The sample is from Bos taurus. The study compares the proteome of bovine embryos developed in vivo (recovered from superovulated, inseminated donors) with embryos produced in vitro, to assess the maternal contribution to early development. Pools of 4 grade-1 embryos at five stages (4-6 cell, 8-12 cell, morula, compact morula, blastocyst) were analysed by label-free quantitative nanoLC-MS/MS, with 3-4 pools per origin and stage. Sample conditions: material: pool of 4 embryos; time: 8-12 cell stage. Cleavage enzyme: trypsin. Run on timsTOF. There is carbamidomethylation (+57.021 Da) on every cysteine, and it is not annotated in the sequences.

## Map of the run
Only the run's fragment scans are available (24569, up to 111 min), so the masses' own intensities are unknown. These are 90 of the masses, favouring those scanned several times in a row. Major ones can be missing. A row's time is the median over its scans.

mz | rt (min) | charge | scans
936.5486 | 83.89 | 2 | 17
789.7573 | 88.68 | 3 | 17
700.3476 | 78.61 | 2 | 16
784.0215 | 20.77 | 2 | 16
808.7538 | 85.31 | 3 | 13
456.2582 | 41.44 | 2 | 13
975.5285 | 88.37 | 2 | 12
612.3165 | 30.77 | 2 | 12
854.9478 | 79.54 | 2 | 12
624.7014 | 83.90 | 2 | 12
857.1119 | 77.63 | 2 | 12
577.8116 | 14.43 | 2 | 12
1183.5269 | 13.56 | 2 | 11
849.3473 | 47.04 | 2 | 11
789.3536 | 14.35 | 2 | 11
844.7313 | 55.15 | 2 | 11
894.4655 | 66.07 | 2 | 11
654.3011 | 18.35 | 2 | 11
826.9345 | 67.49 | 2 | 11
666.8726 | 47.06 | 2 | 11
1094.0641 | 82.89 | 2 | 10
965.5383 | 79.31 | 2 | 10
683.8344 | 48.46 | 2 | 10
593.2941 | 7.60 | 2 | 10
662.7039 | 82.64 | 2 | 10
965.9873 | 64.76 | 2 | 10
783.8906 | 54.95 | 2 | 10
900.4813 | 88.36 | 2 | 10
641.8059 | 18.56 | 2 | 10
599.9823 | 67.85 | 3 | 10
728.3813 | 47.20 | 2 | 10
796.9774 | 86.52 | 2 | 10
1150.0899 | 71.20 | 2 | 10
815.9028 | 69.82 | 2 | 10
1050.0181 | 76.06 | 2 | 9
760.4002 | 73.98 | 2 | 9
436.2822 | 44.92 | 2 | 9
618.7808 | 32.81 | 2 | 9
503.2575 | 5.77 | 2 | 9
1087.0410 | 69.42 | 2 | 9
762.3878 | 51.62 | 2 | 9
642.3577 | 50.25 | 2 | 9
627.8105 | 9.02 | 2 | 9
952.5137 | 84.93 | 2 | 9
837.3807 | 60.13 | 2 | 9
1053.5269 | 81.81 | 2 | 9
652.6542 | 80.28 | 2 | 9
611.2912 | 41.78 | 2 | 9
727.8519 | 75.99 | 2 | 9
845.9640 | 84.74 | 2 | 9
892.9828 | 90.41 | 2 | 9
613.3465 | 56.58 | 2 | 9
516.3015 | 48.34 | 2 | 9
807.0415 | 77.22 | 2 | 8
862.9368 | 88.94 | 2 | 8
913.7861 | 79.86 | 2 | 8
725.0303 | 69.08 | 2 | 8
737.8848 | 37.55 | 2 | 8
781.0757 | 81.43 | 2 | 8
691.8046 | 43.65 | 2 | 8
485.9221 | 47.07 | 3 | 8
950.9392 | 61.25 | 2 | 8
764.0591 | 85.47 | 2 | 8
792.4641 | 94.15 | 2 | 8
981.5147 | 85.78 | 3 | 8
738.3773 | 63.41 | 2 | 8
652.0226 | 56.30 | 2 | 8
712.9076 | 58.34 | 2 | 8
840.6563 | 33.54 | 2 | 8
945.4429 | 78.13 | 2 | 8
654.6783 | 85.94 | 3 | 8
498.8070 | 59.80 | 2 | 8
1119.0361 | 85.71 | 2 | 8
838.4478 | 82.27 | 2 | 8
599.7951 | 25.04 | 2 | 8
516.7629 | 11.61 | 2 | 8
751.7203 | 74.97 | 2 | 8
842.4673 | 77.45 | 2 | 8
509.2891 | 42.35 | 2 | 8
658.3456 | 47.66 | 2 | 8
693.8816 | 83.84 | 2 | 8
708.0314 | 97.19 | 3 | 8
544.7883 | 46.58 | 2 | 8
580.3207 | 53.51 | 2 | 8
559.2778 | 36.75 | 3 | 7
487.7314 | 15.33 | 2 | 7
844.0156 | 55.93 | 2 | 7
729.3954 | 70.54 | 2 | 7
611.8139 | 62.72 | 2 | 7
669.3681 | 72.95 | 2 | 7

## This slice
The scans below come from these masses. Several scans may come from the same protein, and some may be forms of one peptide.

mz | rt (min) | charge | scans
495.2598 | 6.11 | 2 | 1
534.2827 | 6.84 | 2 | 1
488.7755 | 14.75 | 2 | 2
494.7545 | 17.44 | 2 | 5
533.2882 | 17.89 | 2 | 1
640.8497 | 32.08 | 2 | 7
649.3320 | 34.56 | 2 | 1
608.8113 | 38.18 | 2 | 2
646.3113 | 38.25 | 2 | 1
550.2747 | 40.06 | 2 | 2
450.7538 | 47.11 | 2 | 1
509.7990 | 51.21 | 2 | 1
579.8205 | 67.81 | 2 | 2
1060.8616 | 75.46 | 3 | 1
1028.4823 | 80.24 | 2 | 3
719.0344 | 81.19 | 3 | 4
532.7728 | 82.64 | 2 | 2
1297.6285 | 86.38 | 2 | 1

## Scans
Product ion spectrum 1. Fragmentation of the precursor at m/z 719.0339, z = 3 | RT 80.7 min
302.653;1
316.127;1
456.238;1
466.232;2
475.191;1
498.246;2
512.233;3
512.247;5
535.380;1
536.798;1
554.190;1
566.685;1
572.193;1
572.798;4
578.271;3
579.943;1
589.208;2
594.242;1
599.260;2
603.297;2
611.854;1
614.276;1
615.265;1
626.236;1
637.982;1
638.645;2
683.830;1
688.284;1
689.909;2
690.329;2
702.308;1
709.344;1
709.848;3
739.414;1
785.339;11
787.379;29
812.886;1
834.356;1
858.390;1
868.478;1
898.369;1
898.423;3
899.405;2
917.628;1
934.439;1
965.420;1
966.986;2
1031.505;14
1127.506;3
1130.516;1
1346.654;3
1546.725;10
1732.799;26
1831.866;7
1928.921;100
ID: LIPVWEASDLPFPSHYQR
Confidence in the match: 0.99
Interpreted peaks: 466.232 (y3); 603.297 (y4); 690.329 (y5); 787.379 (y6); 934.439 (y7); 1031.505 (y8); 572.798 (y9^2+); 1346.654 (y11); 709.344 (y12^2+); 1546.725 (y13); 1732.799 (y14); 1831.866 (y15); 1928.921 (y16); 858.390 (y14-17^2+); 316.127 (WE internal); 512.247 (PVWE internal)

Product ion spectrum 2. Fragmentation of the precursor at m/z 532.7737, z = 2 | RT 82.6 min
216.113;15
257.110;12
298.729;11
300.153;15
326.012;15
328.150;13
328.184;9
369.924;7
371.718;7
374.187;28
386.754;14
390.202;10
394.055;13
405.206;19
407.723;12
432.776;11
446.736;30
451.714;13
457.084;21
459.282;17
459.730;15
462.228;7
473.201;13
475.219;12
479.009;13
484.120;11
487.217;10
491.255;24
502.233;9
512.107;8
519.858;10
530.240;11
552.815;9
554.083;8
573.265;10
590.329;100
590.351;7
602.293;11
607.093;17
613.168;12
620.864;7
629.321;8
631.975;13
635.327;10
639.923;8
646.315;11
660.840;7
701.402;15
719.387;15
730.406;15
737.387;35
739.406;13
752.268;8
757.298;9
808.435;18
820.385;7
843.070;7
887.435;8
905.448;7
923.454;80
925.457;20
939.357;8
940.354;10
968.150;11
ID: [Acetyl]-VDAFVGTWK
Confidence in the match: 0.99
Interpreted peaks: 491.255 (y4); 590.329 (y5); 737.387 (y6); 808.435 (y7); 923.454 (y8); 462.228 (y8^2+); 257.110 (b2); 328.150 (b3); 475.219 (b4); 719.387 (y6-18); 905.448 (y8-18); 300.153 (a3)

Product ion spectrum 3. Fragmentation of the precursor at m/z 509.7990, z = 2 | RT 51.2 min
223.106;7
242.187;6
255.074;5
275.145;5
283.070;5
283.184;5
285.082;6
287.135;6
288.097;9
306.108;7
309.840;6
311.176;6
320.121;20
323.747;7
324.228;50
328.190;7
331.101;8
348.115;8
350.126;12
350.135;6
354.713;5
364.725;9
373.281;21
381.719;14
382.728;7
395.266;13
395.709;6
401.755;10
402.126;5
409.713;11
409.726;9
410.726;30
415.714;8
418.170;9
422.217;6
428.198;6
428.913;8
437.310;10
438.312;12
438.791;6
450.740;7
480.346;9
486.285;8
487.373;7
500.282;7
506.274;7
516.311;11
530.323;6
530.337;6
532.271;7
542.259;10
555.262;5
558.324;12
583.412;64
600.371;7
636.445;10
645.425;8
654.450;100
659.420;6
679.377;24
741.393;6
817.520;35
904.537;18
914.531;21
ID: NSYAPLLLK
Confidence in the match: 0.99
Interpreted peaks: 373.281 (y3); 583.412 (y5); 654.450 (y6); 817.520 (y7); 904.537 (y8); 242.187 (y2-18); 348.115 (b3-17); 418.170 (b4-18); 741.393 (b7-18); 324.228 (PLL internal); 395.266 (APLL internal); 437.310 (PLLL internal)

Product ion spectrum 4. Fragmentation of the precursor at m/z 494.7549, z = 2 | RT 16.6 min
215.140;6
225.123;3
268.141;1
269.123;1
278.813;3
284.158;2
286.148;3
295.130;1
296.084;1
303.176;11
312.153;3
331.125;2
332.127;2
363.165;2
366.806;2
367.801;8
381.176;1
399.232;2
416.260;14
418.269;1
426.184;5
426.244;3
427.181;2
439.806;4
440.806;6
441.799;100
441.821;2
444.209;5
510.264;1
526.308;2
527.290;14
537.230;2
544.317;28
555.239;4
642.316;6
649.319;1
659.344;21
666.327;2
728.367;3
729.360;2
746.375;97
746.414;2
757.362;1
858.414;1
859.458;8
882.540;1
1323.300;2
ID: ELSDQIQR
Confidence in the match: 0.99
Interpreted peaks: 303.176 (y2); 416.260 (y3); 544.317 (y4); 659.344 (y5); 746.375 (y6); 859.458 (y7); 286.148 (y2-17); 399.232 (y3-17); 526.308 (y4-18); 527.290 (y4-17); 642.316 (y5-17); 728.367 (y6-18); 225.123 (b2-18); 312.153 (b3-18); 427.181 (b4-18); 555.239 (b5-18); 215.140 (a2); 331.125 (SDQ internal); 444.209 (LSDQ internal)

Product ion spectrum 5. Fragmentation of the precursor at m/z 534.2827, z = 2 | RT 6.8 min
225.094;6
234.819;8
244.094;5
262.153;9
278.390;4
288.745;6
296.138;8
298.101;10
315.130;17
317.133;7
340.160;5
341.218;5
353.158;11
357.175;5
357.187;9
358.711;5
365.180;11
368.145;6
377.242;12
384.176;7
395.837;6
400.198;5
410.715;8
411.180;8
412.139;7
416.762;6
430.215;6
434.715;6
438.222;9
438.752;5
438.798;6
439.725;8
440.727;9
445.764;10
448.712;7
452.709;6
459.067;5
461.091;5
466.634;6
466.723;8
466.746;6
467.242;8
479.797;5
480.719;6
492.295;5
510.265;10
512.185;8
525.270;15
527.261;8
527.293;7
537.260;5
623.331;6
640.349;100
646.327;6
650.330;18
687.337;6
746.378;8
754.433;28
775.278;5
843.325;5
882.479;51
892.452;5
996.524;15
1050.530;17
ID: ANELLQHSR
Confidence in the match: 0.99
Interpreted peaks: 262.153 (y2); 527.261 (y4); 640.349 (y5); 882.479 (y7); 996.524 (y8); 315.130 (b3); 623.331 (y5-17); 298.101 (b3-17); 411.180 (b4-17); 438.222 (b8-18^2+); 525.270 (prec-18^2+); 353.158 (QHS internal); 357.175 (NEL internal); 492.295 (LLQH internal)

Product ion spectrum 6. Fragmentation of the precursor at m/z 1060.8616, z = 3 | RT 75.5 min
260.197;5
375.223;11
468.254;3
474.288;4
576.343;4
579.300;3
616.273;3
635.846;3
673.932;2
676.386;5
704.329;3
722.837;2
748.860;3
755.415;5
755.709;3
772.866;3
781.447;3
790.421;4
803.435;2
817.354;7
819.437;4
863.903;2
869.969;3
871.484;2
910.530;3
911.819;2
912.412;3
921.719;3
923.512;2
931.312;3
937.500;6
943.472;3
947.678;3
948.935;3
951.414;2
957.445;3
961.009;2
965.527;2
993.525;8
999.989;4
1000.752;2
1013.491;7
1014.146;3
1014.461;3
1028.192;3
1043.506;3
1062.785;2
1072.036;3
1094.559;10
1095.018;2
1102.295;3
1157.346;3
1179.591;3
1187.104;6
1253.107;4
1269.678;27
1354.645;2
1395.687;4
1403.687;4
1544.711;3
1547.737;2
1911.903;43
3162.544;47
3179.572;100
ID: VSTHVIENIYLPAAQTM[Oxidation]NSGTFNTTVDIK
Confidence in the match: 0.90
Interpreted peaks: 260.197 (y2); 375.223 (y3); 474.288 (y4); 676.386 (y6); 790.421 (y7); 937.500 (y8); 1544.711 (y14); 772.866 (y14^2+); 1911.903 (y18); 993.525 (b9); 1269.678 (b11); 999.989 (b18^2+); 1043.506 (b19^2+); 1072.036 (b20^2+); 1253.107 (b23^2+); 1403.687 (b26^2+); 863.903 (y16-17^2+); 1187.104 (b22-18^2+); 616.273 (PAAQTM[Oxidation] internal)

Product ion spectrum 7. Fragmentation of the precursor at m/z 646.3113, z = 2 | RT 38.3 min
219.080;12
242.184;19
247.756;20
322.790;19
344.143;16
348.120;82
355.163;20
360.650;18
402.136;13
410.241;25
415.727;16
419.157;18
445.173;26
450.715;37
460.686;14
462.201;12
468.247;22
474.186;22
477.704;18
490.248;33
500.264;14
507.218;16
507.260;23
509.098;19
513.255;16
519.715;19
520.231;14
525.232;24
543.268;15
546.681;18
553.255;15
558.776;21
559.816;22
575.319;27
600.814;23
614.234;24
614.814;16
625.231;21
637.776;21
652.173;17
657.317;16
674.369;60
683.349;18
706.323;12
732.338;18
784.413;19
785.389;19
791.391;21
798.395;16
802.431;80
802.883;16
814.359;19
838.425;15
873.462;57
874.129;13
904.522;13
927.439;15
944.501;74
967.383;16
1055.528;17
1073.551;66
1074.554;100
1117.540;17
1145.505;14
ID: AM[Oxidation]EAAQLADDLK
Confidence in the match: 0.99
Interpreted peaks: 490.248 (y4); 674.369 (y6); 802.431 (y7); 873.462 (y8); 944.501 (y9); 1073.551 (y10); 219.080 (b2); 348.120 (b3); 419.157 (b4); 1145.505 (b11); 242.184 (y2-18); 784.413 (y7-18); 1055.528 (y10-18); 344.143 (DDL internal)

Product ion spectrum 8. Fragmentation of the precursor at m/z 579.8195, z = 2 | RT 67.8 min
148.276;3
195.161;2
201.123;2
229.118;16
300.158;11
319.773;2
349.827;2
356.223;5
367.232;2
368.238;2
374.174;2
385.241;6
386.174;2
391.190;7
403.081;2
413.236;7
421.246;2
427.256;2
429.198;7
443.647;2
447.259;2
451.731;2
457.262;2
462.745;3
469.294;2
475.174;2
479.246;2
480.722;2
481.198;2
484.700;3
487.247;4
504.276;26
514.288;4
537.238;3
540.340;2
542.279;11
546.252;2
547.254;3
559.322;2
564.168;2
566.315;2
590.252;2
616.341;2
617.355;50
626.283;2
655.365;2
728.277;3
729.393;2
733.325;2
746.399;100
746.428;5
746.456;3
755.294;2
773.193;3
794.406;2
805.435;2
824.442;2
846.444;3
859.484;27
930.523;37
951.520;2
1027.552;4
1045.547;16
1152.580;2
ID: IDAIEIITDR
Confidence in the match: 0.99
Interpreted peaks: 391.190 (y3); 504.276 (y4); 617.355 (y5); 746.399 (y6); 859.484 (y7); 930.523 (y8); 1045.547 (y9); 229.118 (b2); 300.158 (b3); 413.236 (b4); 542.279 (b5); 655.365 (b6); 487.247 (y4-17); 421.246 (y7-18^2+); 201.123 (a2); 385.241 (a4); 514.288 (a5); 427.256 (AIEI internal); 429.198 (DAIE internal); 457.262 (EIIT internal)

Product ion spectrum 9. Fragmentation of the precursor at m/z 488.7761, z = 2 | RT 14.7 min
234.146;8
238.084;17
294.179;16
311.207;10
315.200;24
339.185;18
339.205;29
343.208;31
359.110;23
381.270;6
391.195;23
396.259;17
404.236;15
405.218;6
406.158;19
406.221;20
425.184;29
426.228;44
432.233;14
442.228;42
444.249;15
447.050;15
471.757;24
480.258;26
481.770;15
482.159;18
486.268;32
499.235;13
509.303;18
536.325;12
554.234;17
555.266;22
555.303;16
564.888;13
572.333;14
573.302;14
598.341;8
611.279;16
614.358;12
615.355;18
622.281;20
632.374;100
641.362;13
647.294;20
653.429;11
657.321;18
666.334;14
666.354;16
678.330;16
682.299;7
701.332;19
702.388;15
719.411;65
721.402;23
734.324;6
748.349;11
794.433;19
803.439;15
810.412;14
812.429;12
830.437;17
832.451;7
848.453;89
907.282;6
ID: KESPLQFK
Confidence in the match: 0.99
Interpreted peaks: 294.179 (y2); 632.374 (y5); 719.411 (y6); 848.453 (y7); 442.228 (b4); 555.303 (b5); 830.437 (b7); 405.218 (y3-17); 615.355 (y5-17); 702.388 (y6-17); 666.354 (b6-17); 812.429 (b7-18); 480.258 (prec-17^2+); 486.268 (PLQF internal)

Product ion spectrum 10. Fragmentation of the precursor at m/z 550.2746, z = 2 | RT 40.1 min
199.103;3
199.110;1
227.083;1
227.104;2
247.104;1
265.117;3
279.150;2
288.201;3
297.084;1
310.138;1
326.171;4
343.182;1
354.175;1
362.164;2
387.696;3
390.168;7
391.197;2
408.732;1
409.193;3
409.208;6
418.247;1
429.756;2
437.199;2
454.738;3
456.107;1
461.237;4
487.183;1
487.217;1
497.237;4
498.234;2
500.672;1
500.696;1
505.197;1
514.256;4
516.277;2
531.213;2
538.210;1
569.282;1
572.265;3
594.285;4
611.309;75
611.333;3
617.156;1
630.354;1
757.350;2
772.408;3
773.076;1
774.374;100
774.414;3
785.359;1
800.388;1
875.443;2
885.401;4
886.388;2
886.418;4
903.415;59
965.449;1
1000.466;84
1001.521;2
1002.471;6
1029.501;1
ID: VPEYPD[Dehydrated]ELR
Confidence in the match: 0.65
Also possible: VPEYPDE[Dehydrated]LR [0.25]
The site of the modification is ambiguous.
Interpreted peaks for the first candidate: 288.201 (y2); 514.256 (y4); 611.309 (y5); 774.374 (y6); 387.696 (y6^2+); 903.415 (y7); 1000.466 (y8); 326.171 (b3); 497.237 (y4-17); 594.285 (y5-17); 757.350 (y6-17); 885.401 (y7-18); 886.388 (y7-17); 437.199 (PD[Dehydrated]EL internal); 487.183 (EYPD[Dehydrated] internal); 487.217 (PEYP internal)

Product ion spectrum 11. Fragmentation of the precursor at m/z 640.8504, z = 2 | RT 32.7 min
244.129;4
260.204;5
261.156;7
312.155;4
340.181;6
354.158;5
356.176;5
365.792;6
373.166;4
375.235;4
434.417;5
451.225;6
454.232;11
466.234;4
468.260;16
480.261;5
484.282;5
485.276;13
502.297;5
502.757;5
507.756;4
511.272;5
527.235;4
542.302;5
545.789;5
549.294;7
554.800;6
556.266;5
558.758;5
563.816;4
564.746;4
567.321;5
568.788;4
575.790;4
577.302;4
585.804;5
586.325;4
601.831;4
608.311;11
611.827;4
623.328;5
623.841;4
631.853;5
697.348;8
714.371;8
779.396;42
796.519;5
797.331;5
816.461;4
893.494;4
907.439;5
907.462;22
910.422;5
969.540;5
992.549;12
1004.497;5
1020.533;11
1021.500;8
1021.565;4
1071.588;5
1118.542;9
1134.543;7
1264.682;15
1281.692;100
ID: HSQLAAAVENLK
Confidence in the match: 0.90
Interpreted peaks: 466.234 (b4); 608.311 (b6); 340.181 (b7^2+); 907.462 (b9); 454.232 (b9^2+); 1021.500 (b10); 485.276 (y4-18); 563.816 (y11-17^2+); 631.853 (prec-18^2+)

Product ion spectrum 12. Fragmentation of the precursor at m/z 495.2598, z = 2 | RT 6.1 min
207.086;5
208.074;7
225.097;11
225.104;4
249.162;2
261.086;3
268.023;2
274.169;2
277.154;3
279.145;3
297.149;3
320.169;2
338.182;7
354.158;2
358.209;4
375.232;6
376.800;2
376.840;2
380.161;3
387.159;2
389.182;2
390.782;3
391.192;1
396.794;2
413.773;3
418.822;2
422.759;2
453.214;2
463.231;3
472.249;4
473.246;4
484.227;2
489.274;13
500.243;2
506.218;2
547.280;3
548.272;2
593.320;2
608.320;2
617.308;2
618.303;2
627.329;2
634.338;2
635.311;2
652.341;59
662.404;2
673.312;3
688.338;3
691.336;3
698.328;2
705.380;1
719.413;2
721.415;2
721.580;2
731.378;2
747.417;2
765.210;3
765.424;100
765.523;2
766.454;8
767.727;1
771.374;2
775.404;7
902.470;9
ID: SHLYNTVR
Confidence in the match: 0.99
Interpreted peaks: 375.232 (y3); 489.274 (y4); 652.341 (y5); 765.424 (y6); 902.470 (y7); 225.097 (b2); 338.182 (b3); 358.209 (y3-17); 472.249 (y4-17); 634.338 (y5-18); 635.311 (y5-17); 747.417 (y6-18); 207.086 (b2-18); 320.169 (b3-18); 698.328 (b6-18); 277.154 (LY internal); 391.192 (LYN internal)

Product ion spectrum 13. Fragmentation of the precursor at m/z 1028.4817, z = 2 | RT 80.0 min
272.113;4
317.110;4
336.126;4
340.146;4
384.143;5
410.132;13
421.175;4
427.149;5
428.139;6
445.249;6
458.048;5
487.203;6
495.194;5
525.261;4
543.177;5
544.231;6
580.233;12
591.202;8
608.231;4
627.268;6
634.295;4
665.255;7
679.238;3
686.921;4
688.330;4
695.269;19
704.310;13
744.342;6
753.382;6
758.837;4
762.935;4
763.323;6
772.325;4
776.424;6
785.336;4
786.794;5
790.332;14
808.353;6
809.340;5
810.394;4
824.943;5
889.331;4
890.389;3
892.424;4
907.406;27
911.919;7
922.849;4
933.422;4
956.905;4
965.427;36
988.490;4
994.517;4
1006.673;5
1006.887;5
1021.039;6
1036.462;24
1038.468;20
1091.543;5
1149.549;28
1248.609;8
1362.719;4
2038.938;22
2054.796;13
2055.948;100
ID: SNDGAYSLVLAGGFADEVDR
Confidence in the match: 0.90
Interpreted peaks: 704.310 (y6); 965.427 (y9); 1036.462 (y10); 1149.549 (y11); 1248.609 (y12); 317.110 (b3); 608.231 (b6); 695.269 (b7); 808.353 (b8); 907.406 (b9); 1091.543 (b11); 427.149 (b5-18); 428.139 (b5-17); 591.202 (b6-17); 790.332 (b8-18); 890.389 (b9-17); 580.233 (a6); 2055.948 (prec)

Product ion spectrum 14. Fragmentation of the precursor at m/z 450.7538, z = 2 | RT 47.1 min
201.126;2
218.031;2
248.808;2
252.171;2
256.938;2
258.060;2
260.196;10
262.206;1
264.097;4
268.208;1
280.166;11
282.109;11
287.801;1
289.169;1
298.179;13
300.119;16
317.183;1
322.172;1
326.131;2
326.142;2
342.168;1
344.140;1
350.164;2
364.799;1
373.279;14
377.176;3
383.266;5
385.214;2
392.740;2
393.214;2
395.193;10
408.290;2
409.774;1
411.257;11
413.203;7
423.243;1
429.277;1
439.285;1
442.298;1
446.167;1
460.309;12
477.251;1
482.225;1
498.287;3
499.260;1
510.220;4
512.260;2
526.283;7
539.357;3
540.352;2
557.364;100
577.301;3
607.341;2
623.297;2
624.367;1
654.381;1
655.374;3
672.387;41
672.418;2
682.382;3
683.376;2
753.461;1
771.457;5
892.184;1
ID: EVDPSLIK
Confidence in the match: 0.99
Interpreted peaks: 260.196 (y2); 373.279 (y3); 460.309 (y4); 557.364 (y5); 672.387 (y6); 771.457 (y7); 344.140 (b3); 442.298 (y4-18); 539.357 (y5-18); 654.381 (y6-18); 326.131 (b3-18); 510.220 (b5-18); 623.297 (b6-18); 201.126 (a2); 282.109 (DPS-18 internal); 300.119 (DPS internal); 411.257 (PSLI internal); 413.203 (DPSL internal)

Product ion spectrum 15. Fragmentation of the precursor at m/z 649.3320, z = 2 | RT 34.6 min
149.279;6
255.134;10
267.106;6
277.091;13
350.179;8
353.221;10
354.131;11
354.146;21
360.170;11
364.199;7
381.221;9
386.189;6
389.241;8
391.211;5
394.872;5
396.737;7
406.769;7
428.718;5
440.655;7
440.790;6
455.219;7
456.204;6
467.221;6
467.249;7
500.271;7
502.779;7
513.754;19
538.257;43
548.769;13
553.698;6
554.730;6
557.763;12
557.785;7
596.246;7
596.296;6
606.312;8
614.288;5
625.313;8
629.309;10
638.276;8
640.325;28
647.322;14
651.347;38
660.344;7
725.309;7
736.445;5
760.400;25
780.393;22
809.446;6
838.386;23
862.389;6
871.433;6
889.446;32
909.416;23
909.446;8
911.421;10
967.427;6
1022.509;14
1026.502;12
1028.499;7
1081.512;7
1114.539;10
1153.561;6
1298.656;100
ID: ALSHEIEELEK
Confidence in the match: 0.99
Interpreted peaks: 389.241 (y3); 647.322 (y5); 760.400 (y6); 889.446 (y7); 1026.502 (y8); 513.754 (y8^2+); 538.257 (b5); 651.347 (b6); 780.393 (b7); 909.446 (b8); 455.219 (b8^2+); 1022.509 (b9); 500.271 (y4-18); 629.309 (y5-18); 871.433 (y7-18); 548.769 (y9-17^2+); 391.211 (b4-18); 640.325 (prec-18^2+); 467.221 (LSHE internal)

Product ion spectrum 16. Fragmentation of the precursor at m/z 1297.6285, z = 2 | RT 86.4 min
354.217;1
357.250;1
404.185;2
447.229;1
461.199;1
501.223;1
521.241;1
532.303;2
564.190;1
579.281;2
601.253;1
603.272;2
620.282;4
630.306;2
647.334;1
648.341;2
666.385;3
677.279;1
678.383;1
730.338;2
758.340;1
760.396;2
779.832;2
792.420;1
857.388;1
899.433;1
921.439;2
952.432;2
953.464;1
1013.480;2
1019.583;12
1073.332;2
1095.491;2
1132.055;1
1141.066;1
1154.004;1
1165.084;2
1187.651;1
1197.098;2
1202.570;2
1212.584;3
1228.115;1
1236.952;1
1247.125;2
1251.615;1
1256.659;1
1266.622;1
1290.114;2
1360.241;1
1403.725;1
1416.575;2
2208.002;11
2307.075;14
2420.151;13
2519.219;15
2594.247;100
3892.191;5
ID: KGPAPLNLEVPSYEFTSDDM[Oxidation]VIVG
Confidence in the match: 0.90
Interpreted peaks: 952.432 (y9); 678.383 (b7); 1019.583 (b10); 2208.002 (b20); 2307.075 (b21); 2420.151 (b22); 2519.219 (b23); 1095.491 (b20-18^2+); 2594.247 (prec)

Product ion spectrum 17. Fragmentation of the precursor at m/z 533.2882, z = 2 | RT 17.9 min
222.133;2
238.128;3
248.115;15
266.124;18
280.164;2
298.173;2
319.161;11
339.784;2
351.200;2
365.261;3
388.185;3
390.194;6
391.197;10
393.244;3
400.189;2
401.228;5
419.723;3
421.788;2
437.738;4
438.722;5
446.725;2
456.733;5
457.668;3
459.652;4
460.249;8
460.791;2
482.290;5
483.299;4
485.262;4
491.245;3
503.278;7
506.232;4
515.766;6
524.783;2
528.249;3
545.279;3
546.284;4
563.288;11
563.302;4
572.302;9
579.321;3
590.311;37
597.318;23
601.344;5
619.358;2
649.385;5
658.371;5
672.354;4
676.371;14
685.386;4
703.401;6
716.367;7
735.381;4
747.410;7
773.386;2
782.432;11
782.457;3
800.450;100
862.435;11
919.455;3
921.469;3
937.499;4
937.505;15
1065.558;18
ID: GAHPLSLADGK
Confidence in the match: 0.99
Interpreted peaks: 319.161 (y3); 390.194 (y4); 503.278 (y5); 590.311 (y6); 703.401 (y7); 800.450 (y8); 937.505 (y9); 266.124 (b3); 563.288 (b6); 676.371 (b7); 747.410 (b8); 862.435 (b9); 919.455 (b10); 485.262 (y5-18); 572.302 (y6-18); 685.386 (y7-18); 782.432 (y8-18); 460.249 (y9-18^2+); 248.115 (b3-18); 545.279 (b6-18); 658.371 (b7-18); 238.128 (a3); 524.783 (prec-17^2+); 1065.558 (prec); 280.164 (PLS-18 internal); 298.173 (PLS internal); 597.318 (PLSLAD internal)

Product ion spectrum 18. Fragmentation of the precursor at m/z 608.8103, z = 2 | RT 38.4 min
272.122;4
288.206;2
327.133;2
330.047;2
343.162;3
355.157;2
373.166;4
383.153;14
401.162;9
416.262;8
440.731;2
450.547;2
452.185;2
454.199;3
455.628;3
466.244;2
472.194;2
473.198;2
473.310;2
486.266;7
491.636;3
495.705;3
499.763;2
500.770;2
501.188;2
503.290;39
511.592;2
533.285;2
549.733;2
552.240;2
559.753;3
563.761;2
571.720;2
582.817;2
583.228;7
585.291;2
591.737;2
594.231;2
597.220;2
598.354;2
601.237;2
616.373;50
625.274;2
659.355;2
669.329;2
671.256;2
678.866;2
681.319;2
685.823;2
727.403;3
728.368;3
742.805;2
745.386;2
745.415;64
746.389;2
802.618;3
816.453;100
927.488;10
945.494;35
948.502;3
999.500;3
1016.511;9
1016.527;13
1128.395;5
ID: EAAEAELSQLR
Confidence in the match: 0.99
Interpreted peaks: 416.262 (y3); 503.290 (y4); 616.373 (y5); 745.415 (y6); 816.453 (y7); 945.494 (y8); 1016.527 (y9); 272.122 (b3); 401.162 (b4); 601.237 (b6); 486.266 (y4-17); 727.403 (y6-18); 927.488 (y8-18); 999.500 (y9-17); 499.763 (y9-18^2+); 383.153 (b4-18); 583.228 (b6-18); 373.166 (a4); 343.162 (AAEA internal)

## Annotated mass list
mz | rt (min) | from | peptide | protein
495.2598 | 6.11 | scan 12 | SHLYNTVR | GDF9
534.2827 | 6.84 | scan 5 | ANELLQHSR | NUP155
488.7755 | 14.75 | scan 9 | KESPLQFK | EZR
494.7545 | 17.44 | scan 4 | ELSDQIQR | EZR
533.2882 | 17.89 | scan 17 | GAHPLSLADGK | UHRF2
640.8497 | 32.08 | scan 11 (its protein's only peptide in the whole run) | HSQLAAAVENLK | EXOC3 (rests on one peptide)
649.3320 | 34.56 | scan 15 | ALSHEIEELEK | SMC2
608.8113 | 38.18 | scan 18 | EAAEAELSQLR | GOLGA3
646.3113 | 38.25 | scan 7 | AM[Oxidation]EAAQLADDLK | RNF20
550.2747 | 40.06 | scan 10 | VPEYPD[Dehydrated]ELR (site uncertain) | ZP4
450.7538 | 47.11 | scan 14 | EVDPSLIK | OPA1
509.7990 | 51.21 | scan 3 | NSYAPLLLK | NPC1
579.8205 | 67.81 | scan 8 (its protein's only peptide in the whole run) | IDAIEIITDR | RRM domain-containing protein (A0A3Q1M3F3) (rests on one peptide)
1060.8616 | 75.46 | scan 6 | VSTHVIENIYLPAAQTM[Oxidation]NSGTFNTTVDIK | OPA1
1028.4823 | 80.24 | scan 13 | SNDGAYSLVLAGGFADEVDR | UHRF2
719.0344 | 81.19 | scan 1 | LIPVWEASDLPFPSHYQR | ZP4
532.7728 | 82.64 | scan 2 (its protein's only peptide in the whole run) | [Acetyl]-VDAFVGTWK | FABP3 (rests on one peptide)
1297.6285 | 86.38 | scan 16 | KGPAPLNLEVPSYEFTSDDM[Oxidation]VIVG | UQCRFS1

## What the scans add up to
- Scans 1 and 10: 2 peptides of Zona pellucida sperm-binding protein 4 (ZP4, Q9BH11). These scans cover residues 26-34 and 399-416 of its 534 residues.
- Scans 4 and 9: 2 peptides of Ezrin (EZR, P31976). These scans cover residues 72-79 and 364-371 of its 581 residues.
- Scans 6 and 14: 2 peptides of Dynamin-like GTPase OPA1, mitochondrial (OPA1, A0A3Q1LJL3). These scans cover residues 699-727 and 898-905 of its 1031 residues.
- Scans 13 and 17: 2 peptides of E3 ubiquitin-protein ligase UHRF (UHRF2, F1MFX7). These scans cover residues 313-323 and 483-502 of its 802 residues.